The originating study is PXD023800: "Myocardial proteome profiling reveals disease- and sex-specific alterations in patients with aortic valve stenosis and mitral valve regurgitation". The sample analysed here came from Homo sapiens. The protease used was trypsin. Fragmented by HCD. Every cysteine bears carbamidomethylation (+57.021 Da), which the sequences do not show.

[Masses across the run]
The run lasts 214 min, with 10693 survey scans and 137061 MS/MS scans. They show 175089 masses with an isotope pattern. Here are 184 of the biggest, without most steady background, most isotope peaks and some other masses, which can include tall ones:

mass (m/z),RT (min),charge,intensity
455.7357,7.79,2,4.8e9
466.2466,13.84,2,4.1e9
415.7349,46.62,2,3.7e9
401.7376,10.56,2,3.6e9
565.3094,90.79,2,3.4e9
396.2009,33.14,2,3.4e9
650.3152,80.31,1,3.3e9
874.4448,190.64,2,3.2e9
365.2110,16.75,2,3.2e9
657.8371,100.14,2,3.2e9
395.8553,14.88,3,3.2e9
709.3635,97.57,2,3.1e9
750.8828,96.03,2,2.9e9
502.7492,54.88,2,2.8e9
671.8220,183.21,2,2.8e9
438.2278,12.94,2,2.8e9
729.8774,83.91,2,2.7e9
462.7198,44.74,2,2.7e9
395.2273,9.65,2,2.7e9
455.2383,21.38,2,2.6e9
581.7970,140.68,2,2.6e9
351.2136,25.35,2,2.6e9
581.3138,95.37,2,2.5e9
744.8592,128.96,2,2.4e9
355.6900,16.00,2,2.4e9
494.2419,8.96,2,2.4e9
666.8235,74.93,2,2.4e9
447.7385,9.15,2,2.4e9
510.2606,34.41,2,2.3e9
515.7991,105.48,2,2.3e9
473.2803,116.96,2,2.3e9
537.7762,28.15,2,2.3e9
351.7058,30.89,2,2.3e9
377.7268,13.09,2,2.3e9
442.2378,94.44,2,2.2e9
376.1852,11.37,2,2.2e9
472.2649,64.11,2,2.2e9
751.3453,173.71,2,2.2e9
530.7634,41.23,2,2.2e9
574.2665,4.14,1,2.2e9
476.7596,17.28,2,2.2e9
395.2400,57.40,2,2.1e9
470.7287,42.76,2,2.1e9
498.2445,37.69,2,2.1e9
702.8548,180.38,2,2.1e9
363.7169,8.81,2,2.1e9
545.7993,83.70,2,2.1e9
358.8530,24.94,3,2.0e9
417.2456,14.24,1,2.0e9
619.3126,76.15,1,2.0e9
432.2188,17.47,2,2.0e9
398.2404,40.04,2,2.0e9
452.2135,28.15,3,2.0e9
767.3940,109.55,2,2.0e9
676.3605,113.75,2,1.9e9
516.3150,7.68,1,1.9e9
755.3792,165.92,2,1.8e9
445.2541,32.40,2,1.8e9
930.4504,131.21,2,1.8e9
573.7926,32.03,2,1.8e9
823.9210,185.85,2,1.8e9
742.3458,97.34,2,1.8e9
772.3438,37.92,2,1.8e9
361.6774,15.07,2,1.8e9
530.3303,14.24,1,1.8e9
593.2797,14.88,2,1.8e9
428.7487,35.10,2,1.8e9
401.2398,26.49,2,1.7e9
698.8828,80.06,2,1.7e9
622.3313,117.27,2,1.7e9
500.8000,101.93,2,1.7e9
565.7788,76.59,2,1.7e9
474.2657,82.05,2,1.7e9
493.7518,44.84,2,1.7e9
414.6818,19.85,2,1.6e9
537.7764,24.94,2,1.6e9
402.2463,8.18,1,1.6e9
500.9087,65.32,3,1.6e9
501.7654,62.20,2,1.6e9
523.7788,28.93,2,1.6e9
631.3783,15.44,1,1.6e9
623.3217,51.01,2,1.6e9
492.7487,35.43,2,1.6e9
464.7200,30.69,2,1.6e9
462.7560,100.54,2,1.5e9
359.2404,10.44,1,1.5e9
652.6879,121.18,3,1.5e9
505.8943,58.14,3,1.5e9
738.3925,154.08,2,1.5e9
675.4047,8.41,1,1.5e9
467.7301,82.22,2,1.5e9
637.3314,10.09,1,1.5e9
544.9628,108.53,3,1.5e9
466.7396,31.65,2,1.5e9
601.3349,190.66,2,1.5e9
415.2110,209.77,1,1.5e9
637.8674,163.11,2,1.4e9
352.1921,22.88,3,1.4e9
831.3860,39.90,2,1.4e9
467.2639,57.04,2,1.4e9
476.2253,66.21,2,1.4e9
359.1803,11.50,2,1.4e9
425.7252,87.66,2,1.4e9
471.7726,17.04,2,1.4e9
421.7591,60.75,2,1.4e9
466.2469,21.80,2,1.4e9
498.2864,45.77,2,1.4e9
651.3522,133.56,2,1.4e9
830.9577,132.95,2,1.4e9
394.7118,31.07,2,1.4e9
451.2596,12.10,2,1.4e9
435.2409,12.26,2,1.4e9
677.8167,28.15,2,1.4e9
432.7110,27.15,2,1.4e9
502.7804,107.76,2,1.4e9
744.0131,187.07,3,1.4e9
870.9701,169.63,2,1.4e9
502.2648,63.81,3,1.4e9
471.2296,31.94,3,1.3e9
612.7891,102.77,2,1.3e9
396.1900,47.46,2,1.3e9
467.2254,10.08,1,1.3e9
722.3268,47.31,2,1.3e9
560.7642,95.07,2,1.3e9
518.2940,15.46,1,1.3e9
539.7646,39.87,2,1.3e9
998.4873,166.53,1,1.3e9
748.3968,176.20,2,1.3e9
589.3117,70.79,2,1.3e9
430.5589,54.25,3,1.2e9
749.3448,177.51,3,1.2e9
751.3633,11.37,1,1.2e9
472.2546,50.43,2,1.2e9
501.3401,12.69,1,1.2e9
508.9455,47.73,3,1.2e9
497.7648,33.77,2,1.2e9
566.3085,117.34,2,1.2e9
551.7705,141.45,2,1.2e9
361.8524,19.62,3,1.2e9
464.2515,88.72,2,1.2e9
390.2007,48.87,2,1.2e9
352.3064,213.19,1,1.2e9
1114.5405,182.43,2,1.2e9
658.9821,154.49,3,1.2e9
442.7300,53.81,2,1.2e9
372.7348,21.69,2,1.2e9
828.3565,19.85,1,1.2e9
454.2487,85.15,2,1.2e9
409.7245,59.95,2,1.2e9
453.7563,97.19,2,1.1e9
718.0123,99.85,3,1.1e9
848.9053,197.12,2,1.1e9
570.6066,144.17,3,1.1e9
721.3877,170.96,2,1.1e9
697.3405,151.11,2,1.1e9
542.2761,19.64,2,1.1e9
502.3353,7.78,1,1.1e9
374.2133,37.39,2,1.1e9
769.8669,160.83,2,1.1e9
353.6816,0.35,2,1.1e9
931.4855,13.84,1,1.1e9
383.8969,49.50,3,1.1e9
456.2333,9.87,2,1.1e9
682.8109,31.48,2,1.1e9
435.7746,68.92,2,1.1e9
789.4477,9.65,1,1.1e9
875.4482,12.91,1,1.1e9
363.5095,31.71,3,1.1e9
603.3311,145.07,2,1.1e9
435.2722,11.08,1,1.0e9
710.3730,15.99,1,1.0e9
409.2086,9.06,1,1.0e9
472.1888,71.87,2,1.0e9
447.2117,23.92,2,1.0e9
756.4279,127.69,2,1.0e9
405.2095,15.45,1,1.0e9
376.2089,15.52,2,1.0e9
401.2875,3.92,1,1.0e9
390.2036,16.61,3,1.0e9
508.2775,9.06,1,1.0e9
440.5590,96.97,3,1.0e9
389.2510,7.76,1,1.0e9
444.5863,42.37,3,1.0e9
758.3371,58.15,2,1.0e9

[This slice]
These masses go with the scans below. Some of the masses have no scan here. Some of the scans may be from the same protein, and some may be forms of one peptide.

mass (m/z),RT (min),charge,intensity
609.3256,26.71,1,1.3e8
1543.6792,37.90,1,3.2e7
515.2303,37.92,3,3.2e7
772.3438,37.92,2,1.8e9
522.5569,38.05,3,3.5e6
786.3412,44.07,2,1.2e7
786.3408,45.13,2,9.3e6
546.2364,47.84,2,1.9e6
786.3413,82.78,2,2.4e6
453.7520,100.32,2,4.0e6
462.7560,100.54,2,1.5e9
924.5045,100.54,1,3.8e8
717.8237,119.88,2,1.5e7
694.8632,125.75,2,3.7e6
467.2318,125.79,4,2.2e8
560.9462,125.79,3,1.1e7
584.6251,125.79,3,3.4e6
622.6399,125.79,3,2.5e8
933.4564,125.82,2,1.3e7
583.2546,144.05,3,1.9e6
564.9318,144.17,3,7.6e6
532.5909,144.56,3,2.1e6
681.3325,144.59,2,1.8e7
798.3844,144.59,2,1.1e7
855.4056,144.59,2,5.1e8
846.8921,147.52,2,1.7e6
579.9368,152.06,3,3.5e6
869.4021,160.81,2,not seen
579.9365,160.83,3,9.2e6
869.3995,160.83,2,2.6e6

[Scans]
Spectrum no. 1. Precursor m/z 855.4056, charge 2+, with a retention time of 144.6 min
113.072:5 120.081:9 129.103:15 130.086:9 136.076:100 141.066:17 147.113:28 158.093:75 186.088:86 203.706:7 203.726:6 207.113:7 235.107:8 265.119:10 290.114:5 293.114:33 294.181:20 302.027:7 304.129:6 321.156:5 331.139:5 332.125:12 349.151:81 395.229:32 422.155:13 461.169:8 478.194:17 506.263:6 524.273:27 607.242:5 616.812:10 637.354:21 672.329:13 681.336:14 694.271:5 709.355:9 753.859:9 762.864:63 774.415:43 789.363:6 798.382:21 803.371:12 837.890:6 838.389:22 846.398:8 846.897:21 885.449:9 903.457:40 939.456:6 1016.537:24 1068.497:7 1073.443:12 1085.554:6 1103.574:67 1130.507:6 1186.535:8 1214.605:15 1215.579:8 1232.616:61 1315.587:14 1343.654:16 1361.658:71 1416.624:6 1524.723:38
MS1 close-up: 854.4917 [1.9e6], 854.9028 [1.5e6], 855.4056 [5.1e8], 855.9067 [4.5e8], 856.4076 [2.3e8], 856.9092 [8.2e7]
Fragment annotation: 147.113 (y1) | 294.181 (y2) | 395.229 (y3) | 524.273 (y4) | 637.354 (y5) | 774.415 (y6) | 903.457 (y7) | 1016.537 (y8) | 1103.574 (y9) | 1232.616 (y10) | 616.812 (y10²⁺) | 1361.658 (y11) | 681.336 (y11²⁺) | 1524.723 (y12) | 762.864 (y12²⁺) | 798.382 (y13²⁺) | 186.088 (b2) | 349.151 (b3) | 478.194 (b4) | 607.242 (b5) | 694.271 (b6) | 1073.443 (b9) | 1186.535 (b10) | 1315.587 (b11) | 1416.624 (b12) | 129.103 (y1-H2O) | 130.086 (y1-NH3) | 506.263 (y4-H2O) | 885.449 (y7-H2O) | 1085.554 (y9-H2O) | 1214.605 (y10-H2O) | 1215.579 (y10-NH3) | 1343.654 (y11-H2O) | 672.329 (y11-H2O²⁺) | 753.859 (y12-H2O²⁺) | 331.139 (b3-H2O) | 332.125 (b3-NH3) | 461.169 (b4-NH3) | 158.093 (a2) | 321.156 (a3) | 846.398 (precursor-H2O²⁺) | 846.897 (precursor-NH3²⁺) | 207.113 (int. AY-CO) | 235.107 (int. AY) | 265.119 (int. YE-CO) | 293.114 (int. YE) | 422.155 (int. YEE) | 120.081 (imm. F) | 136.076 (imm. Y)
Likeliest peptide: NAYEESLEHLETFK - very strong, 99%

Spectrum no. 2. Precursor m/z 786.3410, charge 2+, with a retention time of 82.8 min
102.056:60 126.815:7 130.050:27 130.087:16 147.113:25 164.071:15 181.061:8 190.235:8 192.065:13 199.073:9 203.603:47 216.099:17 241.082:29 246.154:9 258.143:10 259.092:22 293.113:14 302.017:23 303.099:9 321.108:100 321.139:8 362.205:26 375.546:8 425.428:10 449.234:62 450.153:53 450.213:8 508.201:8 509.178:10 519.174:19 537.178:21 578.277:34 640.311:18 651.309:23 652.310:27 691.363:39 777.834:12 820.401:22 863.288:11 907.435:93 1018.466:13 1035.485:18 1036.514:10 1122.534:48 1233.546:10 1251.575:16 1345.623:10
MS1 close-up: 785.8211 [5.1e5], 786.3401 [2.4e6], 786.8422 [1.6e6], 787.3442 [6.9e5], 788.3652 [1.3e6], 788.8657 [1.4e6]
Fragment annotation: 147.113 (y1) | 362.205 (y3) | 449.234 (y4) | 578.277 (y5) | 691.363 (y6) | 820.401 (y7) | 907.435 (y8) | 1035.485 (y9) | 1122.534 (y10) | 1251.575 (y11) | 192.065 (b1) | 321.108 (b2) | 450.153 (b3) | 537.178 (b4) | 130.087 (y1-NH3) | 258.143 (y2-NH3) | 1018.466 (y9-NH3) | 1233.546 (y11-H2O) | 303.099 (b2-H2O) | 519.174 (b4-H2O) | 863.288 (b7-H2O) | 164.071 (a1) | 293.113 (a2) | 777.834 (precursor-NH3²⁺) | 216.099 (int. SQ) | 241.082 (int. EE-H2O) | 259.092 (int. EE) | 102.056 (imm. E)
Likeliest peptide: (+27.99)-YEESQSELESSQK - strong, 85%

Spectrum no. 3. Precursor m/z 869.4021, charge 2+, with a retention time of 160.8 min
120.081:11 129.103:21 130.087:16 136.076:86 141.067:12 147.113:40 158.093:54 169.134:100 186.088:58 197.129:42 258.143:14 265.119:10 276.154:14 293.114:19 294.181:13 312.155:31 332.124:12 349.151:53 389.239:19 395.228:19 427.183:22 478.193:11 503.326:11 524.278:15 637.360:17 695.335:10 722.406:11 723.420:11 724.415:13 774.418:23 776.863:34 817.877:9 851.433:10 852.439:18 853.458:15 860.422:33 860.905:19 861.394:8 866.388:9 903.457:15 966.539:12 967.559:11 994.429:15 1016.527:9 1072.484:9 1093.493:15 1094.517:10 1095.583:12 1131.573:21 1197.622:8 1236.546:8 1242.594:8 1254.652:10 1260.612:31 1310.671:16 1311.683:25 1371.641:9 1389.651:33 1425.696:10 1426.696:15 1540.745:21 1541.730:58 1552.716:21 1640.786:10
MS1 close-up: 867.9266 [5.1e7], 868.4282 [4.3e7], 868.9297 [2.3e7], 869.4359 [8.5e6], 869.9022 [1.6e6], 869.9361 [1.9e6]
Compared with scan 1, this peptide measures about 27.99 Da heavier. The peaks in common include scan 1's y1, y2, y3, y4, y5, y6, y7 and y8. Moved by the same mass, divided by the ion's charge: that scan's y9 to 1131.573, y10 to 1260.612, y11 to 1389.651, y11²⁺ to 695.335, y12 to 1552.716.
Fragment annotation: 147.113 (y1) | 294.181 (y2) | 395.228 (y3) | 524.278 (y4) | 637.360 (y5) | 774.418 (y6) | 903.457 (y7) | 1016.527 (y8) | 1131.573 (y9) | 1260.612 (y10) | 1389.651 (y11) | 695.335 (y11²⁺) | 1552.716 (y12) | 776.863 (y12²⁺) | 186.088 (b2) | 349.151 (b3) | 478.193 (b4) | 129.103 (y1-H2O) | 130.087 (y1-NH3) | 1242.594 (y10-H2O) | 1371.641 (y11-H2O) | 332.124 (b3-NH3) | 158.093 (a2) | 265.119 (int. YE-CO) | 293.114 (int. YE) | 120.081 (imm. F) | 136.076 (imm. Y)
Likeliest peptide: NAYEES(+27.99)LEHLETFK - strong, 90%

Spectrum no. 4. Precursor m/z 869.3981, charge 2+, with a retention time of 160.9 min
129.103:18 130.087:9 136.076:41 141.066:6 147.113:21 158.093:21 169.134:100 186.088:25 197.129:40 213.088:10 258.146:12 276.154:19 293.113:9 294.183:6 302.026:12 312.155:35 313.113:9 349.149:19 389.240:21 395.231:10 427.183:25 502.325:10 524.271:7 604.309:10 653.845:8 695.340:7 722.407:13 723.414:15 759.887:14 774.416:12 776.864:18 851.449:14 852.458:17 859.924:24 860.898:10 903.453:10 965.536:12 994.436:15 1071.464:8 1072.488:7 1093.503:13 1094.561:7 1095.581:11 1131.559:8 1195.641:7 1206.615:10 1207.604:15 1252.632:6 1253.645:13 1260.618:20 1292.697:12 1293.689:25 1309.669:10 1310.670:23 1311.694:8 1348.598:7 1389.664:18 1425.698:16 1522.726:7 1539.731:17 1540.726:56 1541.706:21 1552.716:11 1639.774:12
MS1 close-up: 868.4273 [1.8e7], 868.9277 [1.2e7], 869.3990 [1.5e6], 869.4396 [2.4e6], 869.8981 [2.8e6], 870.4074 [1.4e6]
The same precursor as scan 3 and at about the same time. Shared peaks include scan 3's y6, y7, y9, y10, y11, y11²⁺, y12 and y12²⁺.
Fragment annotation: 147.113 (y1) | 294.183 (y2) | 395.231 (y3) | 524.271 (y4) | 774.416 (y6) | 903.453 (y7) | 1131.559 (y9) | 1260.618 (y10) | 1389.664 (y11) | 695.340 (y11²⁺) | 1552.716 (y12) | 776.864 (y12²⁺) | 186.088 (b2) | 349.149 (b3) | 129.103 (y1-H2O) | 130.087 (y1-NH3) | 158.093 (a2) | 860.898 (precursor-NH3²⁺) | 136.076 (imm. Y)
Likeliest peptide: NAYEES(+27.99)LEHLETFK - strong, 85%

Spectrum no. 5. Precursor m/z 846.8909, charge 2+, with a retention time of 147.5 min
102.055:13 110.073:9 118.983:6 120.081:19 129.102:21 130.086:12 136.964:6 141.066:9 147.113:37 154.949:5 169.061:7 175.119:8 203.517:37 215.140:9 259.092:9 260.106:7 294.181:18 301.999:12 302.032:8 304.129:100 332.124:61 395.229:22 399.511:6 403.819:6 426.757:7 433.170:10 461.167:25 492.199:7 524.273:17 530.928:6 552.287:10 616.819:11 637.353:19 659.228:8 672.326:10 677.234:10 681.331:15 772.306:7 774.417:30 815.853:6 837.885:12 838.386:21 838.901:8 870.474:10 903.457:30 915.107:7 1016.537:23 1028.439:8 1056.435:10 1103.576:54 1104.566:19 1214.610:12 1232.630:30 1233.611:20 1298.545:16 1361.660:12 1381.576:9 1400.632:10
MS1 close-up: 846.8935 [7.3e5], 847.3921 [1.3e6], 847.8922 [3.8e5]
Against scan 1, this peptide measures about 17.03 Da lighter. The peaks in common include scan 1's y6, y7, y8, y9, y10, y10²⁺, y11 and y11²⁺. Shifted by that mass: scan 1's b2 to 169.061, b3 to 332.124, b4 to 461.167, b6 to 677.234, b9 to 1056.435.
Fragment annotation: 147.113 (y1) | 294.181 (y2) | 395.229 (y3) | 524.273 (y4) | 637.353 (y5) | 774.417 (y6) | 903.457 (y7) | 1016.537 (y8) | 1103.576 (y9) | 552.287 (y9²⁺) | 1232.630 (y10) | 616.819 (y10²⁺) | 1361.660 (y11) | 681.331 (y11²⁺) | 169.061 (b2) | 332.124 (b3) | 461.167 (b4) | 677.234 (b6) | 1056.435 (b9) | 1298.545 (b11) | 129.102 (y1-H2O) | 130.086 (y1-NH3) | 1214.610 (y10-H2O) | 672.326 (y11-H2O²⁺) | 659.228 (b6-H2O) | 772.306 (b7-H2O) | 1381.576 (b12-H2O) | 141.066 (a2) | 304.129 (a3) | 433.170 (a4) | 837.885 (precursor-H2O²⁺) | 838.386 (precursor-NH3²⁺) | 259.092 (int. EE) | 102.055 (imm. E) | 110.073 (imm. H) | 120.081 (imm. F)
Likeliest peptide: N(-17.03)AYEESLEHLETFK - moderate, 75%

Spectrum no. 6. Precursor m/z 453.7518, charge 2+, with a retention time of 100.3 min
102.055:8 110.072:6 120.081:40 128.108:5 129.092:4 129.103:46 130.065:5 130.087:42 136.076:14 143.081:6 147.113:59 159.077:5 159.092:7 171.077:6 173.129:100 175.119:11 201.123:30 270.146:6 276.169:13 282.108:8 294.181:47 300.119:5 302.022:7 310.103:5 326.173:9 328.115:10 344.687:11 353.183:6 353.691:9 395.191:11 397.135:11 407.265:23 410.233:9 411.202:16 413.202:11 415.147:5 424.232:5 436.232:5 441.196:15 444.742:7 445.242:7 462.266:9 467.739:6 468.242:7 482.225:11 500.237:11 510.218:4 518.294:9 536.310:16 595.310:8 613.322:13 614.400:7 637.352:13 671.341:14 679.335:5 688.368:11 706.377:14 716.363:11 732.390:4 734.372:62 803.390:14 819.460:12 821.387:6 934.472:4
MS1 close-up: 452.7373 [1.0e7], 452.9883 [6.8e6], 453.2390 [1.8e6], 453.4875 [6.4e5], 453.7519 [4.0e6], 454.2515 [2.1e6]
Fragment annotation: 147.113 (y1) | 294.181 (y2) | 407.265 (y3) | 536.310 (y4) | 637.352 (y5) | 706.377 (y6) | 353.691 (y6²⁺) | 819.460 (y7) | 410.233 (y7²⁺) | 201.123 (b2) | 270.146 (b3) | 500.237 (b5) | 613.322 (b6) | 129.103 (y1-H2O) | 130.087 (y1-NH3) | 276.169 (y2-H2O) | 518.294 (y4-H2O) | 688.368 (y6-H2O) | 344.687 (y6-H2O²⁺) | 353.183 (b4-H2O) | 482.225 (b5-H2O) | 595.310 (b6-H2O) | 173.129 (a2) | 444.742 (precursor-H2O²⁺) | 445.242 (precursor-NH3²⁺) | 143.081 (int. S(-18.01)T-CO) | 171.077 (int. S(-18.01)T) | 282.108 (int. S(-18.01)TE-H2O) | 300.119 (int. S(-18.01)TE) | 413.202 (int. LS(-18.01)TE) | 102.055 (imm. E) | 120.081 (imm. F)
Likeliest peptide: SLS(-18.01)TELFK - strong, 85% / SLST(-18.01)ELFK - very weak, 5%
Localization is not certain.

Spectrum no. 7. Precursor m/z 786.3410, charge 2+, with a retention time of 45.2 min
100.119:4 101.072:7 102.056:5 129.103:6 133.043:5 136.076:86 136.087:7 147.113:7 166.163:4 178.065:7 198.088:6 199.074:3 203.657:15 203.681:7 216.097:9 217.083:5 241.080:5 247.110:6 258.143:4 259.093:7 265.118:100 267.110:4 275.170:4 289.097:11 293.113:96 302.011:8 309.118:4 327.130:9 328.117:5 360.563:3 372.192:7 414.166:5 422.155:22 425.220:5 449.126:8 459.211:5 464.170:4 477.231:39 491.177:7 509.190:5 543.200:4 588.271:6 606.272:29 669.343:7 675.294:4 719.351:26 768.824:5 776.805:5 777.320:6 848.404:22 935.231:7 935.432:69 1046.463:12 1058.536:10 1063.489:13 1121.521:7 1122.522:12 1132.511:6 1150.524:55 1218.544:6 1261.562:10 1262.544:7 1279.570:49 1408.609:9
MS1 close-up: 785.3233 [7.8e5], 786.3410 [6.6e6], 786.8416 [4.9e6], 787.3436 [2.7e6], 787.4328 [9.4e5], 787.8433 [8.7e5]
Fragment annotation: 147.113 (y1) | 275.170 (y2) | 477.231 (y4) | 606.272 (y5) | 719.351 (y6) | 848.404 (y7) | 935.432 (y8) | 1063.489 (y9) | 1150.524 (y10) | 1279.570 (y11) | 1408.609 (y12) | 293.113 (b2) | 422.155 (b3) | 509.190 (b4) | 129.103 (y1-H2O) | 258.143 (y2-NH3) | 372.192 (y3-H2O) | 588.271 (y5-H2O) | 459.211 (y8-H2O²⁺) | 1046.463 (y9-NH3) | 1132.511 (y10-H2O) | 1261.562 (y11-H2O) | 1262.544 (y11-NH3) | 491.177 (b4-H2O) | 265.118 (a2) | 198.088 (int. SQ-H2O) | 199.074 (int. ES-H2O) | 216.097 (int. SQ) | 217.083 (int. ES) | 241.080 (int. EE-H2O) | 259.093 (int. EE) | 101.072 (imm. Q) | 102.056 (imm. E) | 136.076 (imm. Y)
Likeliest peptide: YEESQSELESS(+27.99)QK - weak, 55% / YEESQSELES(+27.99)SQK - very weak, 35%
Localization is not certain.

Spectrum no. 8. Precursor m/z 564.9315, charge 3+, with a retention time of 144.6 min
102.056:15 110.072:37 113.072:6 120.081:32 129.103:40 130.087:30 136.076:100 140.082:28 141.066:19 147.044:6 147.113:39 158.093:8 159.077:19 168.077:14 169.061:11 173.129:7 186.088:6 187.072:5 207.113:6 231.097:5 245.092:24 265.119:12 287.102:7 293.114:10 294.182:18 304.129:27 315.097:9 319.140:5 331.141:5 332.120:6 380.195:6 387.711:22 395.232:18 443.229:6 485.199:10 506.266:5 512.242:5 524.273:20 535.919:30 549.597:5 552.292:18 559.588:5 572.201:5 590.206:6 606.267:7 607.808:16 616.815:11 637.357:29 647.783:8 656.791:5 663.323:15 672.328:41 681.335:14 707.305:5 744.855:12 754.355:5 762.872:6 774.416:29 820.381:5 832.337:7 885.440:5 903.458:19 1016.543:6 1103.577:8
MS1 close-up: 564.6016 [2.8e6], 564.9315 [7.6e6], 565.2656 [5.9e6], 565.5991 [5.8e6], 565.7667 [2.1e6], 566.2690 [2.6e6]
Fragment annotation: 147.113 (y1) | 294.182 (y2) | 395.232 (y3) | 524.273 (y4) | 637.357 (y5) | 774.416 (y6) | 387.711 (y6²⁺) | 903.458 (y7) | 1016.543 (y8) | 1103.577 (y9) | 552.292 (y9²⁺) | 616.815 (y10²⁺) | 681.335 (y11²⁺) | 762.872 (y12²⁺) | 169.061 (b2) | 590.206 (b5) | 129.103 (y1-H2O) | 130.087 (y1-NH3) | 506.266 (y4-H2O) | 885.440 (y7-H2O) | 443.229 (y7-H2O²⁺) | 607.808 (y10-H2O²⁺) | 672.328 (y11-H2O²⁺) | 754.355 (y12-NH3²⁺) | 315.097 (b3-NH3) | 572.201 (b5-H2O) | 141.066 (a2) | 304.129 (a3) | 231.097 (int. ET) | 265.119 (int. YE-CO) | 293.114 (int. YE) | 380.195 (int. LEH) | 102.056 (imm. E) | 110.072 (imm. H) | 120.081 (imm. F) | 136.076 (imm. Y)
Likeliest peptide: N(-17.03)AYEESLEHLETFK - weak, 50%

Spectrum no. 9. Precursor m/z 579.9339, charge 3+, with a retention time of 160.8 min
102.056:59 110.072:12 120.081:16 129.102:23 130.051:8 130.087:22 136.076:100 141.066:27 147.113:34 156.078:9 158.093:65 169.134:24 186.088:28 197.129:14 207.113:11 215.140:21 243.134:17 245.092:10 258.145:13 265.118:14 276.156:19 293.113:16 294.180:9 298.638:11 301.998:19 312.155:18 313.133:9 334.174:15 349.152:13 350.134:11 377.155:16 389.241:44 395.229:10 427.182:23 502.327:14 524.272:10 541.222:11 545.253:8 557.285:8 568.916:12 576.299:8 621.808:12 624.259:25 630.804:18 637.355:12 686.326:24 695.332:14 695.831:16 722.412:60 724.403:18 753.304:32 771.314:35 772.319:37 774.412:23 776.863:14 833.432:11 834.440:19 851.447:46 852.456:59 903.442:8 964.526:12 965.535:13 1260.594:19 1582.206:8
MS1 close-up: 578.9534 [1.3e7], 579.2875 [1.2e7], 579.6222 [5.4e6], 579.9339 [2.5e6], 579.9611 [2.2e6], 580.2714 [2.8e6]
The same neutral mass as scan 4, at another charge and at about the same time. Shared peaks include that scan's b3, y1, y2, y3, y4, y6, y11²⁺ and y12²⁺.
Fragment annotation: 147.113 (y1) | 294.180 (y2) | 395.229 (y3) | 524.272 (y4) | 637.355 (y5) | 774.412 (y6) | 630.804 (y10²⁺) | 695.332 (y11²⁺) | 776.863 (y12²⁺) | 186.088 (b2) | 349.152 (b3) | 129.102 (y1-H2O) | 130.087 (y1-NH3) | 557.285 (y9-H2O²⁺) | 621.808 (y10-H2O²⁺) | 686.326 (y11-H2O²⁺) | 158.093 (a2) | 102.056 (imm. E) | 110.072 (imm. H) | 120.081 (imm. F) | 136.076 (imm. Y) | 695.831 (y11²⁺ isotope)
Likeliest peptide: NAYEES(+27.99)LEHLETFK - strong, 85%

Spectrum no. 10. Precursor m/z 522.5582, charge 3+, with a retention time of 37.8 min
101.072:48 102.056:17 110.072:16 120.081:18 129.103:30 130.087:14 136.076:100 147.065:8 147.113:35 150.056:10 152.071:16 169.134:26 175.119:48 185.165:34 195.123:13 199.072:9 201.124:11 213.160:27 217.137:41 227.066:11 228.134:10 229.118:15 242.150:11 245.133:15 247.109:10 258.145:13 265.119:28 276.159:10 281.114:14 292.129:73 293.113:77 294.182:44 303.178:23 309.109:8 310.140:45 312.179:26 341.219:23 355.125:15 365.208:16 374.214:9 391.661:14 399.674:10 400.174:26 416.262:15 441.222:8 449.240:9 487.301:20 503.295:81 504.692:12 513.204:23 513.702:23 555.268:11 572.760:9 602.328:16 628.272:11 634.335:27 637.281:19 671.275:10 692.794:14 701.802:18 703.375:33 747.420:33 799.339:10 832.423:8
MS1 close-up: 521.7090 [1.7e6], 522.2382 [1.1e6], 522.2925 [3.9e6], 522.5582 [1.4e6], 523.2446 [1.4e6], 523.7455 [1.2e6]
Fragment annotation: 147.113 (y1) | 449.240 (y4) | 572.760 (y10²⁺) | 637.281 (y11²⁺) | 701.802 (y12²⁺) | 293.113 (b2) | 129.103 (y1-H2O) | 130.087 (y1-NH3) | 258.145 (y2-NH3) | 628.272 (y11-H2O²⁺) | 692.794 (y12-H2O²⁺) | 265.119 (a2) | 101.072 (imm. Q) | 102.056 (imm. E) | 136.076 (imm. Y)
Likeliest peptide: YEESQSELESSQK, carrying a sodium ion in place of a proton (+21.982 Da) at an undetermined site - weak, 40%

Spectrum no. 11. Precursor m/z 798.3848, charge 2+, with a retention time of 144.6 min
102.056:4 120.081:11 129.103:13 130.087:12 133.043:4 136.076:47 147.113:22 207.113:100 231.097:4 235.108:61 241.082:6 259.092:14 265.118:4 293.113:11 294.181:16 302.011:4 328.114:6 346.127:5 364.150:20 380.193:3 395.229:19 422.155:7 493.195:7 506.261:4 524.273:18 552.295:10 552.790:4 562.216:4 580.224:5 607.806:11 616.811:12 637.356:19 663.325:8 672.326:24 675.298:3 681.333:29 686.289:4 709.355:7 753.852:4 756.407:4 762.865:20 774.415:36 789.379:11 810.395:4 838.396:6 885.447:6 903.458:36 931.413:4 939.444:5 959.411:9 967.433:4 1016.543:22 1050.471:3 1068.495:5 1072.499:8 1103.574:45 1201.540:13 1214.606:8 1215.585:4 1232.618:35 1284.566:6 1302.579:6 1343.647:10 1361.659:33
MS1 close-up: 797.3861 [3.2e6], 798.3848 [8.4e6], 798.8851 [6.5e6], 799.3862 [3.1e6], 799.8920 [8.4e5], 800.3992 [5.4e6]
Compared with scan 1, this peptide measures about 114.04 Da lighter. The two peak together, so the shorter may have broken off the longer in the ion source. Recurring here: scan 1's y7, y8, y9, y10, y10²⁺, y11, y11²⁺ and y12²⁺. Moved by the same mass: scan 1's b3 to 235.108 (b2 here), b4 to 364.150 (b3 here), b5 to 493.195 (b4 here), b6 to 580.224 (b5 here), b9 to 959.411 (b8 here).
Fragment annotation: 147.113 (y1) | 294.181 (y2) | 395.229 (y3) | 524.273 (y4) | 637.356 (y5) | 774.415 (y6) | 903.458 (y7) | 1016.543 (y8) | 1103.574 (y9) | 552.295 (y9²⁺) | 1232.618 (y10) | 616.811 (y10²⁺) | 1361.659 (y11) | 681.333 (y11²⁺) | 762.865 (y12²⁺) | 235.108 (b2) | 364.150 (b3) | 493.195 (b4) | 580.224 (b5) | 959.411 (b8) | 1072.499 (b9) | 1201.540 (b10) | 1302.579 (b11) | 129.103 (y1-H2O) | 130.087 (y1-NH3) | 506.261 (y4-H2O) | 756.407 (y6-H2O) | 885.447 (y7-H2O) | 1214.606 (y10-H2O) | 1215.585 (y10-NH3) | 607.806 (y10-H2O²⁺) | 1343.647 (y11-H2O) | 672.326 (y11-H2O²⁺) | 562.216 (b5-H2O) | 675.298 (b6-H2O) | 1284.566 (b11-H2O) | 207.113 (a2) | 931.413 (a8) | 789.379 (precursor-H2O²⁺) | 231.097 (int. ET) | 241.082 (int. EE-H2O) | 259.092 (int. EE) | 265.118 (int. YE-CO) | 293.113 (int. YE) | 328.114 (int. EES-H2O) | 346.127 (int. EES) | 380.193 (int. LEH) | 422.155 (int. YEE) | 102.056 (imm. E) | 120.081 (imm. F) | 136.076 (imm. Y)
Likeliest peptide: AYEESLEHLETFK - very strong, 99%

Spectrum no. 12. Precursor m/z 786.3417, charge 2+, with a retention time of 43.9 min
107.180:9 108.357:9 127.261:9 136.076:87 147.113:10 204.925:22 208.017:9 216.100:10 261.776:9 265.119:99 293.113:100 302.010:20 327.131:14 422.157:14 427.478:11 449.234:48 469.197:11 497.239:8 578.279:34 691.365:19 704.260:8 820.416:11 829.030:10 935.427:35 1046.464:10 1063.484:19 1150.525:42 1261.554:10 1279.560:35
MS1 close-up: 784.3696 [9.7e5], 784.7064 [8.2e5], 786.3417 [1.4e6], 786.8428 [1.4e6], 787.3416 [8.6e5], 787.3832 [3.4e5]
Same precursor as scan 2, but 39 min earlier. A modification may sit on another residue here, which would move the fragments between the two sites. Shared peaks include that scan's y1, y4, y5, y6 and y7.
Fragment annotation: 147.113 (y1) | 449.234 (y4) | 578.279 (y5) | 691.365 (y6) | 820.416 (y7) | 935.427 (y8) | 1063.484 (y9) | 1150.525 (y10) | 1279.560 (y11) | 293.113 (b2) | 422.157 (b3) | 1046.464 (y9-NH3) | 1261.554 (y11-H2O) | 265.119 (a2) | 216.100 (int. SQ) | 136.076 (imm. Y)
Likeliest peptide: YEESQS(+27.99)ELESSQK - strong, 90%

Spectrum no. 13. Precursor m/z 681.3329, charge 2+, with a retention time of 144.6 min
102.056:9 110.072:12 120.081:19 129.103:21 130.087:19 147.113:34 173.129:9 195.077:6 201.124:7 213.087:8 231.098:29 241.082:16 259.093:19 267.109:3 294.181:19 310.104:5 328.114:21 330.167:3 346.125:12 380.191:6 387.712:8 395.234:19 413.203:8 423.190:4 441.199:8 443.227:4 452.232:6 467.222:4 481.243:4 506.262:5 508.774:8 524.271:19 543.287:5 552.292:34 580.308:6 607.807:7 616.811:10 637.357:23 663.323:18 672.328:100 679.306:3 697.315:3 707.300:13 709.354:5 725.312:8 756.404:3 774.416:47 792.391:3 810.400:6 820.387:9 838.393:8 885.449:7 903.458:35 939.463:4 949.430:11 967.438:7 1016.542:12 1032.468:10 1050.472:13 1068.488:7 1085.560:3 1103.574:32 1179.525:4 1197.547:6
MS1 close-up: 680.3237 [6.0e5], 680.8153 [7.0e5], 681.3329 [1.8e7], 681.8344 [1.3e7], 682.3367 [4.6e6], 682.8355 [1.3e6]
Compared with scan 11, the neutral mass is about 234.10 Da lighter. The two peak together, so the shorter may have broken off the longer in the ion source. Shared peaks include scan 11's y4, y5, y6, y7, y8, y9, y9²⁺ and y10²⁺. Moved by the same mass: that scan's b4 to 259.093 (b2 here), b5 to 346.125 (b3 here), b8 to 725.312 (b6 here), b9 to 838.393 (b7 here), b10 to 967.438 (b8 here).
Fragment annotation: 147.113 (y1) | 294.181 (y2) | 395.234 (y3) | 524.271 (y4) | 637.357 (y5) | 774.416 (y6) | 387.712 (y6²⁺) | 903.458 (y7) | 452.232 (y7²⁺) | 1016.542 (y8) | 508.774 (y8²⁺) | 1103.574 (y9) | 552.292 (y9²⁺) | 616.811 (y10²⁺) | 259.093 (b2) | 346.125 (b3) | 725.312 (b6) | 838.393 (b7) | 967.438 (b8) | 1068.488 (b9) | 129.103 (y1-H2O) | 130.087 (y1-NH3) | 506.262 (y4-H2O) | 756.404 (y6-H2O) | 885.449 (y7-H2O) | 443.227 (y7-H2O²⁺) | 1085.560 (y9-H2O) | 543.287 (y9-H2O²⁺) | 607.807 (y10-H2O²⁺) | 241.082 (b2-H2O) | 328.114 (b3-H2O) | 441.199 (b4-H2O) | 707.300 (b6-H2O) | 820.387 (b7-H2O) | 949.430 (b8-H2O) | 1050.472 (b9-H2O) | 1197.547 (b10-H2O) | 102.056 (a1) | 231.098 (a2) | 697.315 (a6) | 810.400 (a7) | 672.328 (precursor-H2O²⁺) | 173.129 (int. SL-CO) | 201.124 (int. SL) | 267.109 (int. EH) | 330.167 (int. ESL) | 380.191 (int. LEH) | 467.222 (int. SLEH) | 481.243 (int. HLET) | 110.072 (imm. H) | 120.081 (imm. F)
Likeliest peptide: EESLEHLETFK - very strong, 99%

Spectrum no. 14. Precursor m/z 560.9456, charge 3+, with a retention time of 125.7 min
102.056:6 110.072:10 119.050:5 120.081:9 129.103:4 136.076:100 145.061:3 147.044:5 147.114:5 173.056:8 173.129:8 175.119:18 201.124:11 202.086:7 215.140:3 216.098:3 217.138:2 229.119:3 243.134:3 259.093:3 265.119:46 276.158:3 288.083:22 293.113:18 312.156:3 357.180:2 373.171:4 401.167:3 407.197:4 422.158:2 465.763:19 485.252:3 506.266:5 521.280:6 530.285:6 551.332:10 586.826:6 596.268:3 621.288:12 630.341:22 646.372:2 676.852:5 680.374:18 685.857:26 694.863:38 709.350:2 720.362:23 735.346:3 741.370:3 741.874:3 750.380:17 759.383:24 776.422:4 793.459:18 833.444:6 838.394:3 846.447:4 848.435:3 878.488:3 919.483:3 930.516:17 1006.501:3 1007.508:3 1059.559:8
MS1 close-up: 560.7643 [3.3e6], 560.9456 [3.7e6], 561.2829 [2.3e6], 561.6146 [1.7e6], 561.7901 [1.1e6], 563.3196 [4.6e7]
Fragment annotation: 175.119 (y1) | 551.332 (y4) | 680.374 (y5) | 793.459 (y6) | 930.516 (y7) | 465.763 (y7²⁺) | 1059.559 (y8) | 530.285 (y8²⁺) | 586.826 (y9²⁺) | 630.341 (y10²⁺) | 694.863 (y11²⁺) | 759.383 (y12²⁺) | 293.113 (b2) | 422.158 (b3) | 521.280 (y8-H2O²⁺) | 685.857 (y11-H2O²⁺) | 750.380 (y12-H2O²⁺) | 265.119 (a2) | 173.129 (int. SL-CO) | 201.124 (int. SL) | 215.140 (int. LE-CO) | 243.134 (int. LE) | 259.093 (int. EE) | 102.056 (imm. E) | 110.072 (imm. H) | 120.081 (imm. F) | 136.076 (imm. Y)
Likeliest peptide: YEESLEHLETFKR - very strong, 99%

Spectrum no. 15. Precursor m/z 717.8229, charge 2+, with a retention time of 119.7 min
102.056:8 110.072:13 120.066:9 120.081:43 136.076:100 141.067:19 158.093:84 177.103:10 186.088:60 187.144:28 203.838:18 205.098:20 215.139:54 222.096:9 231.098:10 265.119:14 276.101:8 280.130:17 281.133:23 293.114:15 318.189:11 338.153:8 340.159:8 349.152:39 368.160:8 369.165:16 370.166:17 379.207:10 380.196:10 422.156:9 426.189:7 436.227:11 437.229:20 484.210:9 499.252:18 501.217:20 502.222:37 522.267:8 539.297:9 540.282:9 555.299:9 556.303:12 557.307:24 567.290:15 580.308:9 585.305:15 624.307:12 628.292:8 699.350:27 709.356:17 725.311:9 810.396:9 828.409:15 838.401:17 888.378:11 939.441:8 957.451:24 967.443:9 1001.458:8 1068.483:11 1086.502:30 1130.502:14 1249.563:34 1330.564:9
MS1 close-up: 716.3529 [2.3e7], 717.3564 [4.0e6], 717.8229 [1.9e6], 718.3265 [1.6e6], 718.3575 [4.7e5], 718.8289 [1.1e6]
Relative to scan 1, the neutral mass is about 275.17 Da lighter. Recurring here: that scan's b2 and b3. Moved by the same mass: that scan's y3 to 120.066 (y1 here), y6 to 499.252 (y4 here), y7 to 628.292 (y5 here), y9 to 828.409 (y7 here), y10 to 957.451 (y8 here).
Fragment annotation: 120.066 (y1) | 499.252 (y4) | 628.292 (y5) | 828.409 (y7) | 957.451 (y8) | 1086.502 (y9) | 1249.563 (y10) | 186.088 (b2) | 349.152 (b3) | 102.056 (y1-H2O) | 231.098 (y2-H2O) | 810.396 (y7-H2O) | 939.441 (y8-H2O) | 1068.483 (y9-H2O) | 158.093 (a2) | 380.196 (int. LEH) | 422.156 (int. YEE) | 110.072 (imm. H) | 136.076 (imm. Y)
Likeliest peptide: NAYEESLEHLET - very strong, 99%

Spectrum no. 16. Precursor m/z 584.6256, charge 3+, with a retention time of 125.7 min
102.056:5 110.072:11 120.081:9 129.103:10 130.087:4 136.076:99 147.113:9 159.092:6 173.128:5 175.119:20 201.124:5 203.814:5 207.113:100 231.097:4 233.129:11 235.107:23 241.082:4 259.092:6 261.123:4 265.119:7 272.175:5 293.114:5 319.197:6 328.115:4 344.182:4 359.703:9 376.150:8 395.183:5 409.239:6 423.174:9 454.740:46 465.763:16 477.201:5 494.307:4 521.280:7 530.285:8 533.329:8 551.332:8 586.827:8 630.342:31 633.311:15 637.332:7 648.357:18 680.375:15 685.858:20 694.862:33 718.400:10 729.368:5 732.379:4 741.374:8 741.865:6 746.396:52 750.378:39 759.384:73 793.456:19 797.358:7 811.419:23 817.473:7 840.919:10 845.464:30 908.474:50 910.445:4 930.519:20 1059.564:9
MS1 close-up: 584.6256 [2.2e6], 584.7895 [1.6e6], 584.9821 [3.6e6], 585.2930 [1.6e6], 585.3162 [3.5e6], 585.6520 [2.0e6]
Against scan 14, this peptide measures about 71.04 Da heavier. The two peak together, so the shorter may have broken off the longer in the ion source. Recurring here: that scan's y7, y7²⁺, y8, y8²⁺, y9²⁺, y10²⁺, y11²⁺ and y12²⁺.
Fragment annotation: 175.119 (y1) | 551.332 (y4) | 680.375 (y5) | 793.456 (y6) | 930.519 (y7) | 465.763 (y7²⁺) | 1059.564 (y8) | 530.285 (y8²⁺) | 586.827 (y9²⁺) | 630.342 (y10²⁺) | 694.862 (y11²⁺) | 759.384 (y12²⁺) | 840.919 (y13²⁺) | 235.107 (b2) | 521.280 (y8-H2O²⁺) | 685.858 (y11-H2O²⁺) | 750.378 (y12-H2O²⁺) | 207.113 (a2) | 173.128 (int. SL-CO) | 201.124 (int. SL) | 231.097 (int. ET) | 241.082 (int. EE-H2O) | 259.092 (int. EE) | 265.119 (int. YE-CO) | 293.114 (int. YE) | 344.182 (int. LET) | 102.056 (imm. E) | 110.072 (imm. H) | 120.081 (imm. F) | 136.076 (imm. Y)
Likeliest peptide: AYEESLEHLETFKR - very strong, 99%

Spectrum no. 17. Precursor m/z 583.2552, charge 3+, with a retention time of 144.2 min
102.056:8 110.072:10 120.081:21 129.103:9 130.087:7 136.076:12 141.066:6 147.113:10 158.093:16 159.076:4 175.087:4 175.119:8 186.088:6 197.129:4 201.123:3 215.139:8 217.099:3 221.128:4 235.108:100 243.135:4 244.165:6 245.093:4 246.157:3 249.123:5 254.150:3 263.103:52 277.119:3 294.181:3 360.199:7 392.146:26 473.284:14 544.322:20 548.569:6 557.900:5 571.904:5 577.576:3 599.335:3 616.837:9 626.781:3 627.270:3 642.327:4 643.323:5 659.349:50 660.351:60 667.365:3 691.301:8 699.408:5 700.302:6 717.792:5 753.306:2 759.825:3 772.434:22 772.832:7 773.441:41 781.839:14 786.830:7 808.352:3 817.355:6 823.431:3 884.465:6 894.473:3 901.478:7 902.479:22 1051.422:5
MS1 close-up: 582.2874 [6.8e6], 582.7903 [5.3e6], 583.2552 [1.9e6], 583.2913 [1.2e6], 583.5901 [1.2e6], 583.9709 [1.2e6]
Fragment annotation: 147.113 (y1) | 294.181 (y2) | 700.302 (y11²⁺) | 781.839 (y12²⁺) | 817.355 (y13²⁺) | 186.088 (b2) | 129.103 (y1-H2O) | 130.087 (y1-NH3) | 626.781 (y10-H2O²⁺) | 627.270 (y10-NH3²⁺) | 691.301 (y11-H2O²⁺) | 772.832 (y12-H2O²⁺) | 808.352 (y13-H2O²⁺) | 158.093 (a2) | 577.576 (precursor-NH3³⁺) | 102.056 (imm. E) | 110.072 (imm. H) | 120.081 (imm. F) | 136.076 (imm. Y)
Likeliest peptide: NAYEESLEHLETFK with a calcium ion in place of two protons (+37.947 Da) (unlocalised) - weak, 40%

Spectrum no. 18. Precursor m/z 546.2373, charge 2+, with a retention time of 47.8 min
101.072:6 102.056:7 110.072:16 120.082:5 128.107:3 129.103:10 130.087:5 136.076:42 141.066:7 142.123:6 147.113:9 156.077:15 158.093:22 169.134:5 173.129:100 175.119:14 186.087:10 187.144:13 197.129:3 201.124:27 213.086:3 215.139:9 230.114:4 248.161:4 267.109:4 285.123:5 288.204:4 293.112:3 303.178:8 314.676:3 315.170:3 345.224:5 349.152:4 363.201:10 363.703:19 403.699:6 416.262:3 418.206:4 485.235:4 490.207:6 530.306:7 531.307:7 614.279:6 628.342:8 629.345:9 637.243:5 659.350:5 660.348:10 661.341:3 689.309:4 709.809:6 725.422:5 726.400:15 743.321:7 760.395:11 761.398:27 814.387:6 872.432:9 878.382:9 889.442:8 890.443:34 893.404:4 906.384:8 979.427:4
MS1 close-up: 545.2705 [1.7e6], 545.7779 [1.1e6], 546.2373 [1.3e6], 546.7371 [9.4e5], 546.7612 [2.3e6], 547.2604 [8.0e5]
Compared with scan 15, this peptide measures about 343.17 Da lighter. The peaks in common include that scan's b2 and b3. Shifted by that mass: that scan's y4 to 156.077 (y1 here), y5 to 285.123 (y2 here), y7 to 485.235 (y4 here), y8 to 614.279 (y5 here), y9 to 743.321 (y6 here).
Fragment annotation: 156.077 (y1) | 285.123 (y2) | 485.235 (y4) | 614.279 (y5) | 743.321 (y6) | 906.384 (y7) | 186.087 (b2) | 349.152 (b3) | 267.109 (y2-H2O) | 158.093 (a2) | 102.056 (imm. E) | 110.072 (imm. H) | 136.076 (imm. Y)
Likeliest peptide: NAYEESLEH - strong, 90%

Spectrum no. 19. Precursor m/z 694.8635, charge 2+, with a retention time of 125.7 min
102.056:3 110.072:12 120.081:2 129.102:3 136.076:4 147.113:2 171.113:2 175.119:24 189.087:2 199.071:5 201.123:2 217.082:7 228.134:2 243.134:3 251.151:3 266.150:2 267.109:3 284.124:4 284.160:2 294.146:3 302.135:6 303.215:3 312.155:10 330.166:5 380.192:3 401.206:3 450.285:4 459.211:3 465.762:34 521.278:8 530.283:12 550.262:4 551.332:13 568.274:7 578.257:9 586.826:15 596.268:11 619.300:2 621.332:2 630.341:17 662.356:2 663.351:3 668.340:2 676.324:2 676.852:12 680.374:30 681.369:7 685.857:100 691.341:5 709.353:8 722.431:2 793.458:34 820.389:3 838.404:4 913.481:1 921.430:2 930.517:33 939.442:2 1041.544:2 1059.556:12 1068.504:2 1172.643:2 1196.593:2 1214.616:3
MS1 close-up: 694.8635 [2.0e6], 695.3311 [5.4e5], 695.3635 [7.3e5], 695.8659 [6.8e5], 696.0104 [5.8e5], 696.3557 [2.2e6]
Against scan 14, the neutral mass is about 292.10 Da lighter. Recurring here: scan 14's y5, y6, y7, y7²⁺, y8, y8²⁺, y9²⁺ and y10²⁺.
Fragment annotation: 175.119 (y1) | 303.215 (y2) | 450.285 (y3) | 551.332 (y4) | 680.374 (y5) | 793.458 (y6) | 930.517 (y7) | 465.762 (y7²⁺) | 1059.556 (y8) | 530.283 (y8²⁺) | 1172.643 (y9) | 586.826 (y9²⁺) | 630.341 (y10²⁺) | 217.082 (b2) | 330.166 (b3) | 459.211 (b4) | 596.268 (b5) | 709.353 (b6) | 939.442 (b8) | 1214.616 (b10) | 663.351 (y5-NH3) | 1041.544 (y8-H2O) | 521.278 (y8-H2O²⁺) | 621.332 (y10-H2O²⁺) | 199.071 (b2-H2O) | 312.155 (b3-H2O) | 578.257 (b5-H2O) | 691.341 (b6-H2O) | 820.389 (b7-H2O) | 921.430 (b8-H2O) | 1068.504 (b9-H2O) | 1196.593 (b10-H2O) | 102.056 (a1) | 189.087 (a2) | 568.274 (a5) | 685.857 (precursor-H2O²⁺) | 201.123 (int. SL) | 243.134 (int. LE) | 251.151 (int. HL) | 267.109 (int. EH) | 380.192 (int. LEH) | 110.072 (imm. H) | 120.081 (imm. F)
Likeliest peptide: ESLEHLETFKR - very strong, 99%

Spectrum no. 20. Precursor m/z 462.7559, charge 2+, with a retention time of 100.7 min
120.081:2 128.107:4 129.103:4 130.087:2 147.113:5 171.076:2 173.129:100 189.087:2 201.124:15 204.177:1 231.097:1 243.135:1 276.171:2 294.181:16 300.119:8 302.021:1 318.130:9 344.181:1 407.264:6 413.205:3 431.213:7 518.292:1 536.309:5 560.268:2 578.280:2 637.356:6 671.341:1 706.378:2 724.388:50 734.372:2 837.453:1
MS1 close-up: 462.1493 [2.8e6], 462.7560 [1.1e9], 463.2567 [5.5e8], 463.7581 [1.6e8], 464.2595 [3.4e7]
Compared with scan 6, the neutral mass is about 18.01 Da heavier. Recurring here: that scan's b2, y1, y2, y3, y4 and y5. Moved by the same mass: scan 6's y6 to 724.388.
Fragment annotation: 147.113 (y1) | 294.181 (y2) | 407.264 (y3) | 536.309 (y4) | 637.356 (y5) | 724.388 (y6) | 201.124 (b2) | 129.103 (y1-H2O) | 130.087 (y1-NH3) | 276.171 (y2-H2O) | 518.292 (y4-H2O) | 706.378 (y6-H2O) | 173.129 (a2) | 171.076 (int. ST-H2O) | 189.087 (int. ST) | 231.097 (int. TE) | 243.135 (int. EL) | 300.119 (int. STE-H2O) | 318.130 (int. STE) | 344.181 (int. TEL) | 431.213 (int. LSTE) | 120.081 (imm. F)
Likeliest peptide: SLSTELFK - very strong, 99%

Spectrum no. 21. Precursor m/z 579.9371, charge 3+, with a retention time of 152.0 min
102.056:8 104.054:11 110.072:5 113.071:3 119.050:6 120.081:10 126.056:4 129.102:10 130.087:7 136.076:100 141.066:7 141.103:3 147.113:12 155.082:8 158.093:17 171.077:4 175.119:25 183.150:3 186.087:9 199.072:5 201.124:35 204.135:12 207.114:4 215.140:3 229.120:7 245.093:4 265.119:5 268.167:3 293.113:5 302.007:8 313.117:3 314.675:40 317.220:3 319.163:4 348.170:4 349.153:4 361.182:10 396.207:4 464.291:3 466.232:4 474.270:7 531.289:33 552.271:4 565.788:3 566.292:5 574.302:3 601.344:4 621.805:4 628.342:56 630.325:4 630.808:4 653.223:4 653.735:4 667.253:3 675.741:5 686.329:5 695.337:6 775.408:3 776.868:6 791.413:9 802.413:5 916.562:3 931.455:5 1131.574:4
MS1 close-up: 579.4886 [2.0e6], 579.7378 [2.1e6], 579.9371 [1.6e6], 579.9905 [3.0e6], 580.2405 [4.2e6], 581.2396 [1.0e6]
Same neutral mass as scan 3, in a different charge state, but 9 min earlier. A modification may sit on another residue here, which would move the fragments between the two sites. Recurring here: that scan's b2, b3, y1, y9, y11²⁺ and y12²⁺.
Fragment annotation: 147.113 (y1) | 552.271 (y4) | 802.413 (y6) | 931.455 (y7) | 466.232 (y7²⁺) | 1131.574 (y9) | 566.292 (y9²⁺) | 630.808 (y10²⁺) | 695.337 (y11²⁺) | 776.868 (y12²⁺) | 186.087 (b2) | 349.153 (b3) | 129.102 (y1-H2O) | 130.087 (y1-NH3) | 621.805 (y10-H2O²⁺) | 686.329 (y11-H2O²⁺) | 158.093 (a2) | 102.056 (imm. E) | 110.072 (imm. H) | 120.081 (imm. F) | 136.076 (imm. Y)
Likeliest peptide: NAYEESLEHLET(+27.99)FK - strong, 85%

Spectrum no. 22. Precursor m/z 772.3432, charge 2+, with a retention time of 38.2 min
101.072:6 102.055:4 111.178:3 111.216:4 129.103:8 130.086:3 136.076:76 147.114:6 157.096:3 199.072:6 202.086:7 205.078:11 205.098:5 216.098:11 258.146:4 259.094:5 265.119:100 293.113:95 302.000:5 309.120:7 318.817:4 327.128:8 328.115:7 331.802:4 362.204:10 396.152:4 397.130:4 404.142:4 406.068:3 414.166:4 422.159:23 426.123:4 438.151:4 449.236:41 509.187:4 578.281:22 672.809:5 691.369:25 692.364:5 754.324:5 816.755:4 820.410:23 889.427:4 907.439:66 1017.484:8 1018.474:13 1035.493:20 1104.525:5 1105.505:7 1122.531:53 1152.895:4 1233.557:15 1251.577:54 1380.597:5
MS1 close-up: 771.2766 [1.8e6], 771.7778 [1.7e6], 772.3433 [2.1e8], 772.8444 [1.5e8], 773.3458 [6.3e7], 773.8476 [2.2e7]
Compared with scan 2, the neutral mass is about 28.00 Da lighter. Shared peaks include that scan's y4, y5, y6, y7, y8, y9, y10 and y11. Moved by the same mass: that scan's b2 to 293.113, b3 to 422.159, b4 to 509.187.
Fragment annotation: 147.114 (y1) | 362.204 (y3) | 449.236 (y4) | 578.281 (y5) | 691.369 (y6) | 820.410 (y7) | 907.439 (y8) | 1035.493 (y9) | 1122.531 (y10) | 1251.577 (y11) | 1380.597 (y12) | 293.113 (b2) | 422.159 (b3) | 509.187 (b4) | 129.103 (y1-H2O) | 130.086 (y1-NH3) | 258.146 (y2-NH3) | 889.427 (y8-H2O) | 1017.484 (y9-H2O) | 1018.474 (y9-NH3) | 1104.525 (y10-H2O) | 1105.505 (y10-NH3) | 1233.557 (y11-H2O) | 404.142 (b3-H2O) | 265.119 (a2) | 216.098 (int. SQ) | 259.094 (int. EE) | 101.072 (imm. Q) | 102.055 (imm. E) | 136.076 (imm. Y)
Likeliest peptide: YEESQSELESSQK - very strong, 99%

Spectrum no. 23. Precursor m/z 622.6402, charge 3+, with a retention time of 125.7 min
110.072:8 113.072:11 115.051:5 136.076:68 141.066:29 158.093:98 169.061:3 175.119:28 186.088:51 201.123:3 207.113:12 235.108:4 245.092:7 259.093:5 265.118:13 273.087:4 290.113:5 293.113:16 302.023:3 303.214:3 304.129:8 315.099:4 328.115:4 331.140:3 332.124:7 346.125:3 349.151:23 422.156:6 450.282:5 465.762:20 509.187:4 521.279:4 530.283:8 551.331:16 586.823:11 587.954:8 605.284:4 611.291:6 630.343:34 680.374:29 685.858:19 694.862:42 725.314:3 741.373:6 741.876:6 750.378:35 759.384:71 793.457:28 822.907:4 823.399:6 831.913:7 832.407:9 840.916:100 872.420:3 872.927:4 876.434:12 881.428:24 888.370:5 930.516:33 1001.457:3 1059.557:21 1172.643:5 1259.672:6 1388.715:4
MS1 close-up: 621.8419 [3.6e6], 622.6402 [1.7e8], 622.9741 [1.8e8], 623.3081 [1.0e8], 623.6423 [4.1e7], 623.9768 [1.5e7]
Relative to scan 16, the neutral mass is about 114.04 Da heavier. The two peak together, so the shorter may have broken off the longer in the ion source. The peaks in common include that scan's y7²⁺, y8, y8²⁺, y9²⁺, y10²⁺, y11²⁺, y12²⁺ and y13²⁺. Shifted by that mass: scan 16's b2 to 349.151 (b3 here).
Fragment annotation: 175.119 (y1) | 303.214 (y2) | 450.282 (y3) | 551.331 (y4) | 680.374 (y5) | 793.457 (y6) | 930.516 (y7) | 465.762 (y7²⁺) | 1059.557 (y8) | 530.283 (y8²⁺) | 1172.643 (y9) | 586.823 (y9²⁺) | 1259.672 (y10) | 630.343 (y10²⁺) | 1388.715 (y11) | 694.862 (y11²⁺) | 759.384 (y12²⁺) | 840.916 (y13²⁺) | 876.434 (y14²⁺) | 186.088 (b2) | 349.151 (b3) | 521.279 (y8-H2O²⁺) | 685.858 (y11-H2O²⁺) | 750.378 (y12-H2O²⁺) | 831.913 (y13-H2O²⁺) | 832.407 (y13-NH3²⁺) | 169.061 (b2-NH3) | 331.140 (b3-H2O) | 332.124 (b3-NH3) | 158.093 (a2) | 201.123 (int. SL) | 207.113 (int. AY-CO) | 235.108 (int. AY) | 259.093 (int. EE) | 265.118 (int. YE-CO) | 293.113 (int. YE) | 328.115 (int. EES-H2O) | 346.125 (int. EES) | 422.156 (int. YEE) | 509.187 (int. YEES) | 110.072 (imm. H) | 136.076 (imm. Y)
Likeliest peptide: NAYEESLEHLETFKR - very strong, 99%

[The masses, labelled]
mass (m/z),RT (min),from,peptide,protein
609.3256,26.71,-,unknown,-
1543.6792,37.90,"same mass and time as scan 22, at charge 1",YEESQSELESSQK,MYH7 (or a close relative)
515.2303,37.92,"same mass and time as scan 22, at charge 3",YEESQSELESSQK,MYH7 (or a close relative)
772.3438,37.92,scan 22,YEESQSELESSQK,MYH7 (or a close relative)
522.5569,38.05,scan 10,"YEESQSELESSQK and a sodium ion in place of a proton (+21.982 Da), position not fixed by the fragments (only a guess)","MYH7 (or a close relative), if the peptide is right"
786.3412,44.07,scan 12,YEESQS(+27.99)ELESSQK,MYH7 (or a close relative)
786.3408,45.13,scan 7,YEESQSELESS(+27.99)QK (site uncertain),MYH7 (or a close relative)
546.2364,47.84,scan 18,NAYEESLEH,MYH7 (or a close relative)
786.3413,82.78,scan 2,(+27.99)-YEESQSELESSQK,MYH7 (or a close relative)
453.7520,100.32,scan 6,SLS(-18.01)TELFK (site uncertain),MYH7 (or a close relative)
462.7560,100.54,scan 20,SLSTELFK,MYH7 (or a close relative)
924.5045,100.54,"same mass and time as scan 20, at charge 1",SLSTELFK,MYH7 (or a close relative)
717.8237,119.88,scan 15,NAYEESLEHLET,MYH7 (or a close relative)
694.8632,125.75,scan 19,ESLEHLETFKR,MYH7 (or a close relative)
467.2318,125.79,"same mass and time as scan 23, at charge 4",NAYEESLEHLETFKR,MYH7 (or a close relative)
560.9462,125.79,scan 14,YEESLEHLETFKR,MYH7 (or a close relative)
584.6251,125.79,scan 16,AYEESLEHLETFKR,MYH7 (or a close relative)
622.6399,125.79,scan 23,NAYEESLEHLETFKR,MYH7 (or a close relative)
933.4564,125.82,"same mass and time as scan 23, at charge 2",NAYEESLEHLETFKR,MYH7 (or a close relative)
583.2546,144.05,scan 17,"NAYEESLEHLETFK, carrying a calcium ion in place of two protons (+37.947 Da) at an undetermined site (only a guess)","MYH7 (or a close relative), if the peptide is right"
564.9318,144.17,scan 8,N(-17.03)AYEESLEHLETFK (only a guess),"MYH7 (or a close relative), if the peptide is right"
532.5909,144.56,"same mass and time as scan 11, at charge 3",AYEESLEHLETFK,MYH7 (or a close relative)
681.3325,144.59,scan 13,EESLEHLETFK,MYH7 (or a close relative)
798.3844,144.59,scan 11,AYEESLEHLETFK,MYH7 (or a close relative)
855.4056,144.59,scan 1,NAYEESLEHLETFK,MYH7 (or a close relative)
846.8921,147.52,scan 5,N(-17.03)AYEESLEHLETFK (uncertain),"MYH7 (or a close relative), if the peptide is right"
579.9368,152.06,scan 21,NAYEESLEHLET(+27.99)FK,MYH7 (or a close relative)
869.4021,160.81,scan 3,NAYEES(+27.99)LEHLETFK,MYH7 (or a close relative)
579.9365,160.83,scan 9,NAYEES(+27.99)LEHLETFK,MYH7 (or a close relative)
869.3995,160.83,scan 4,NAYEES(+27.99)LEHLETFK,MYH7 (or a close relative)

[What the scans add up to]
- Scans 1, 2, 3, 4, 6, 7, 9, 11, 12, 13, 14, 15, 16, 18, 19, 20, 21, 22 and 23: 11 peptides of Myosin-7 (MYH7, P12883). These scans cover residues 1460-1472, 1476-1483 and 1486-1500 of its 1935 residues. Each could also come from a close relative. Scans 5, 8, 10 and 17 may belong here too.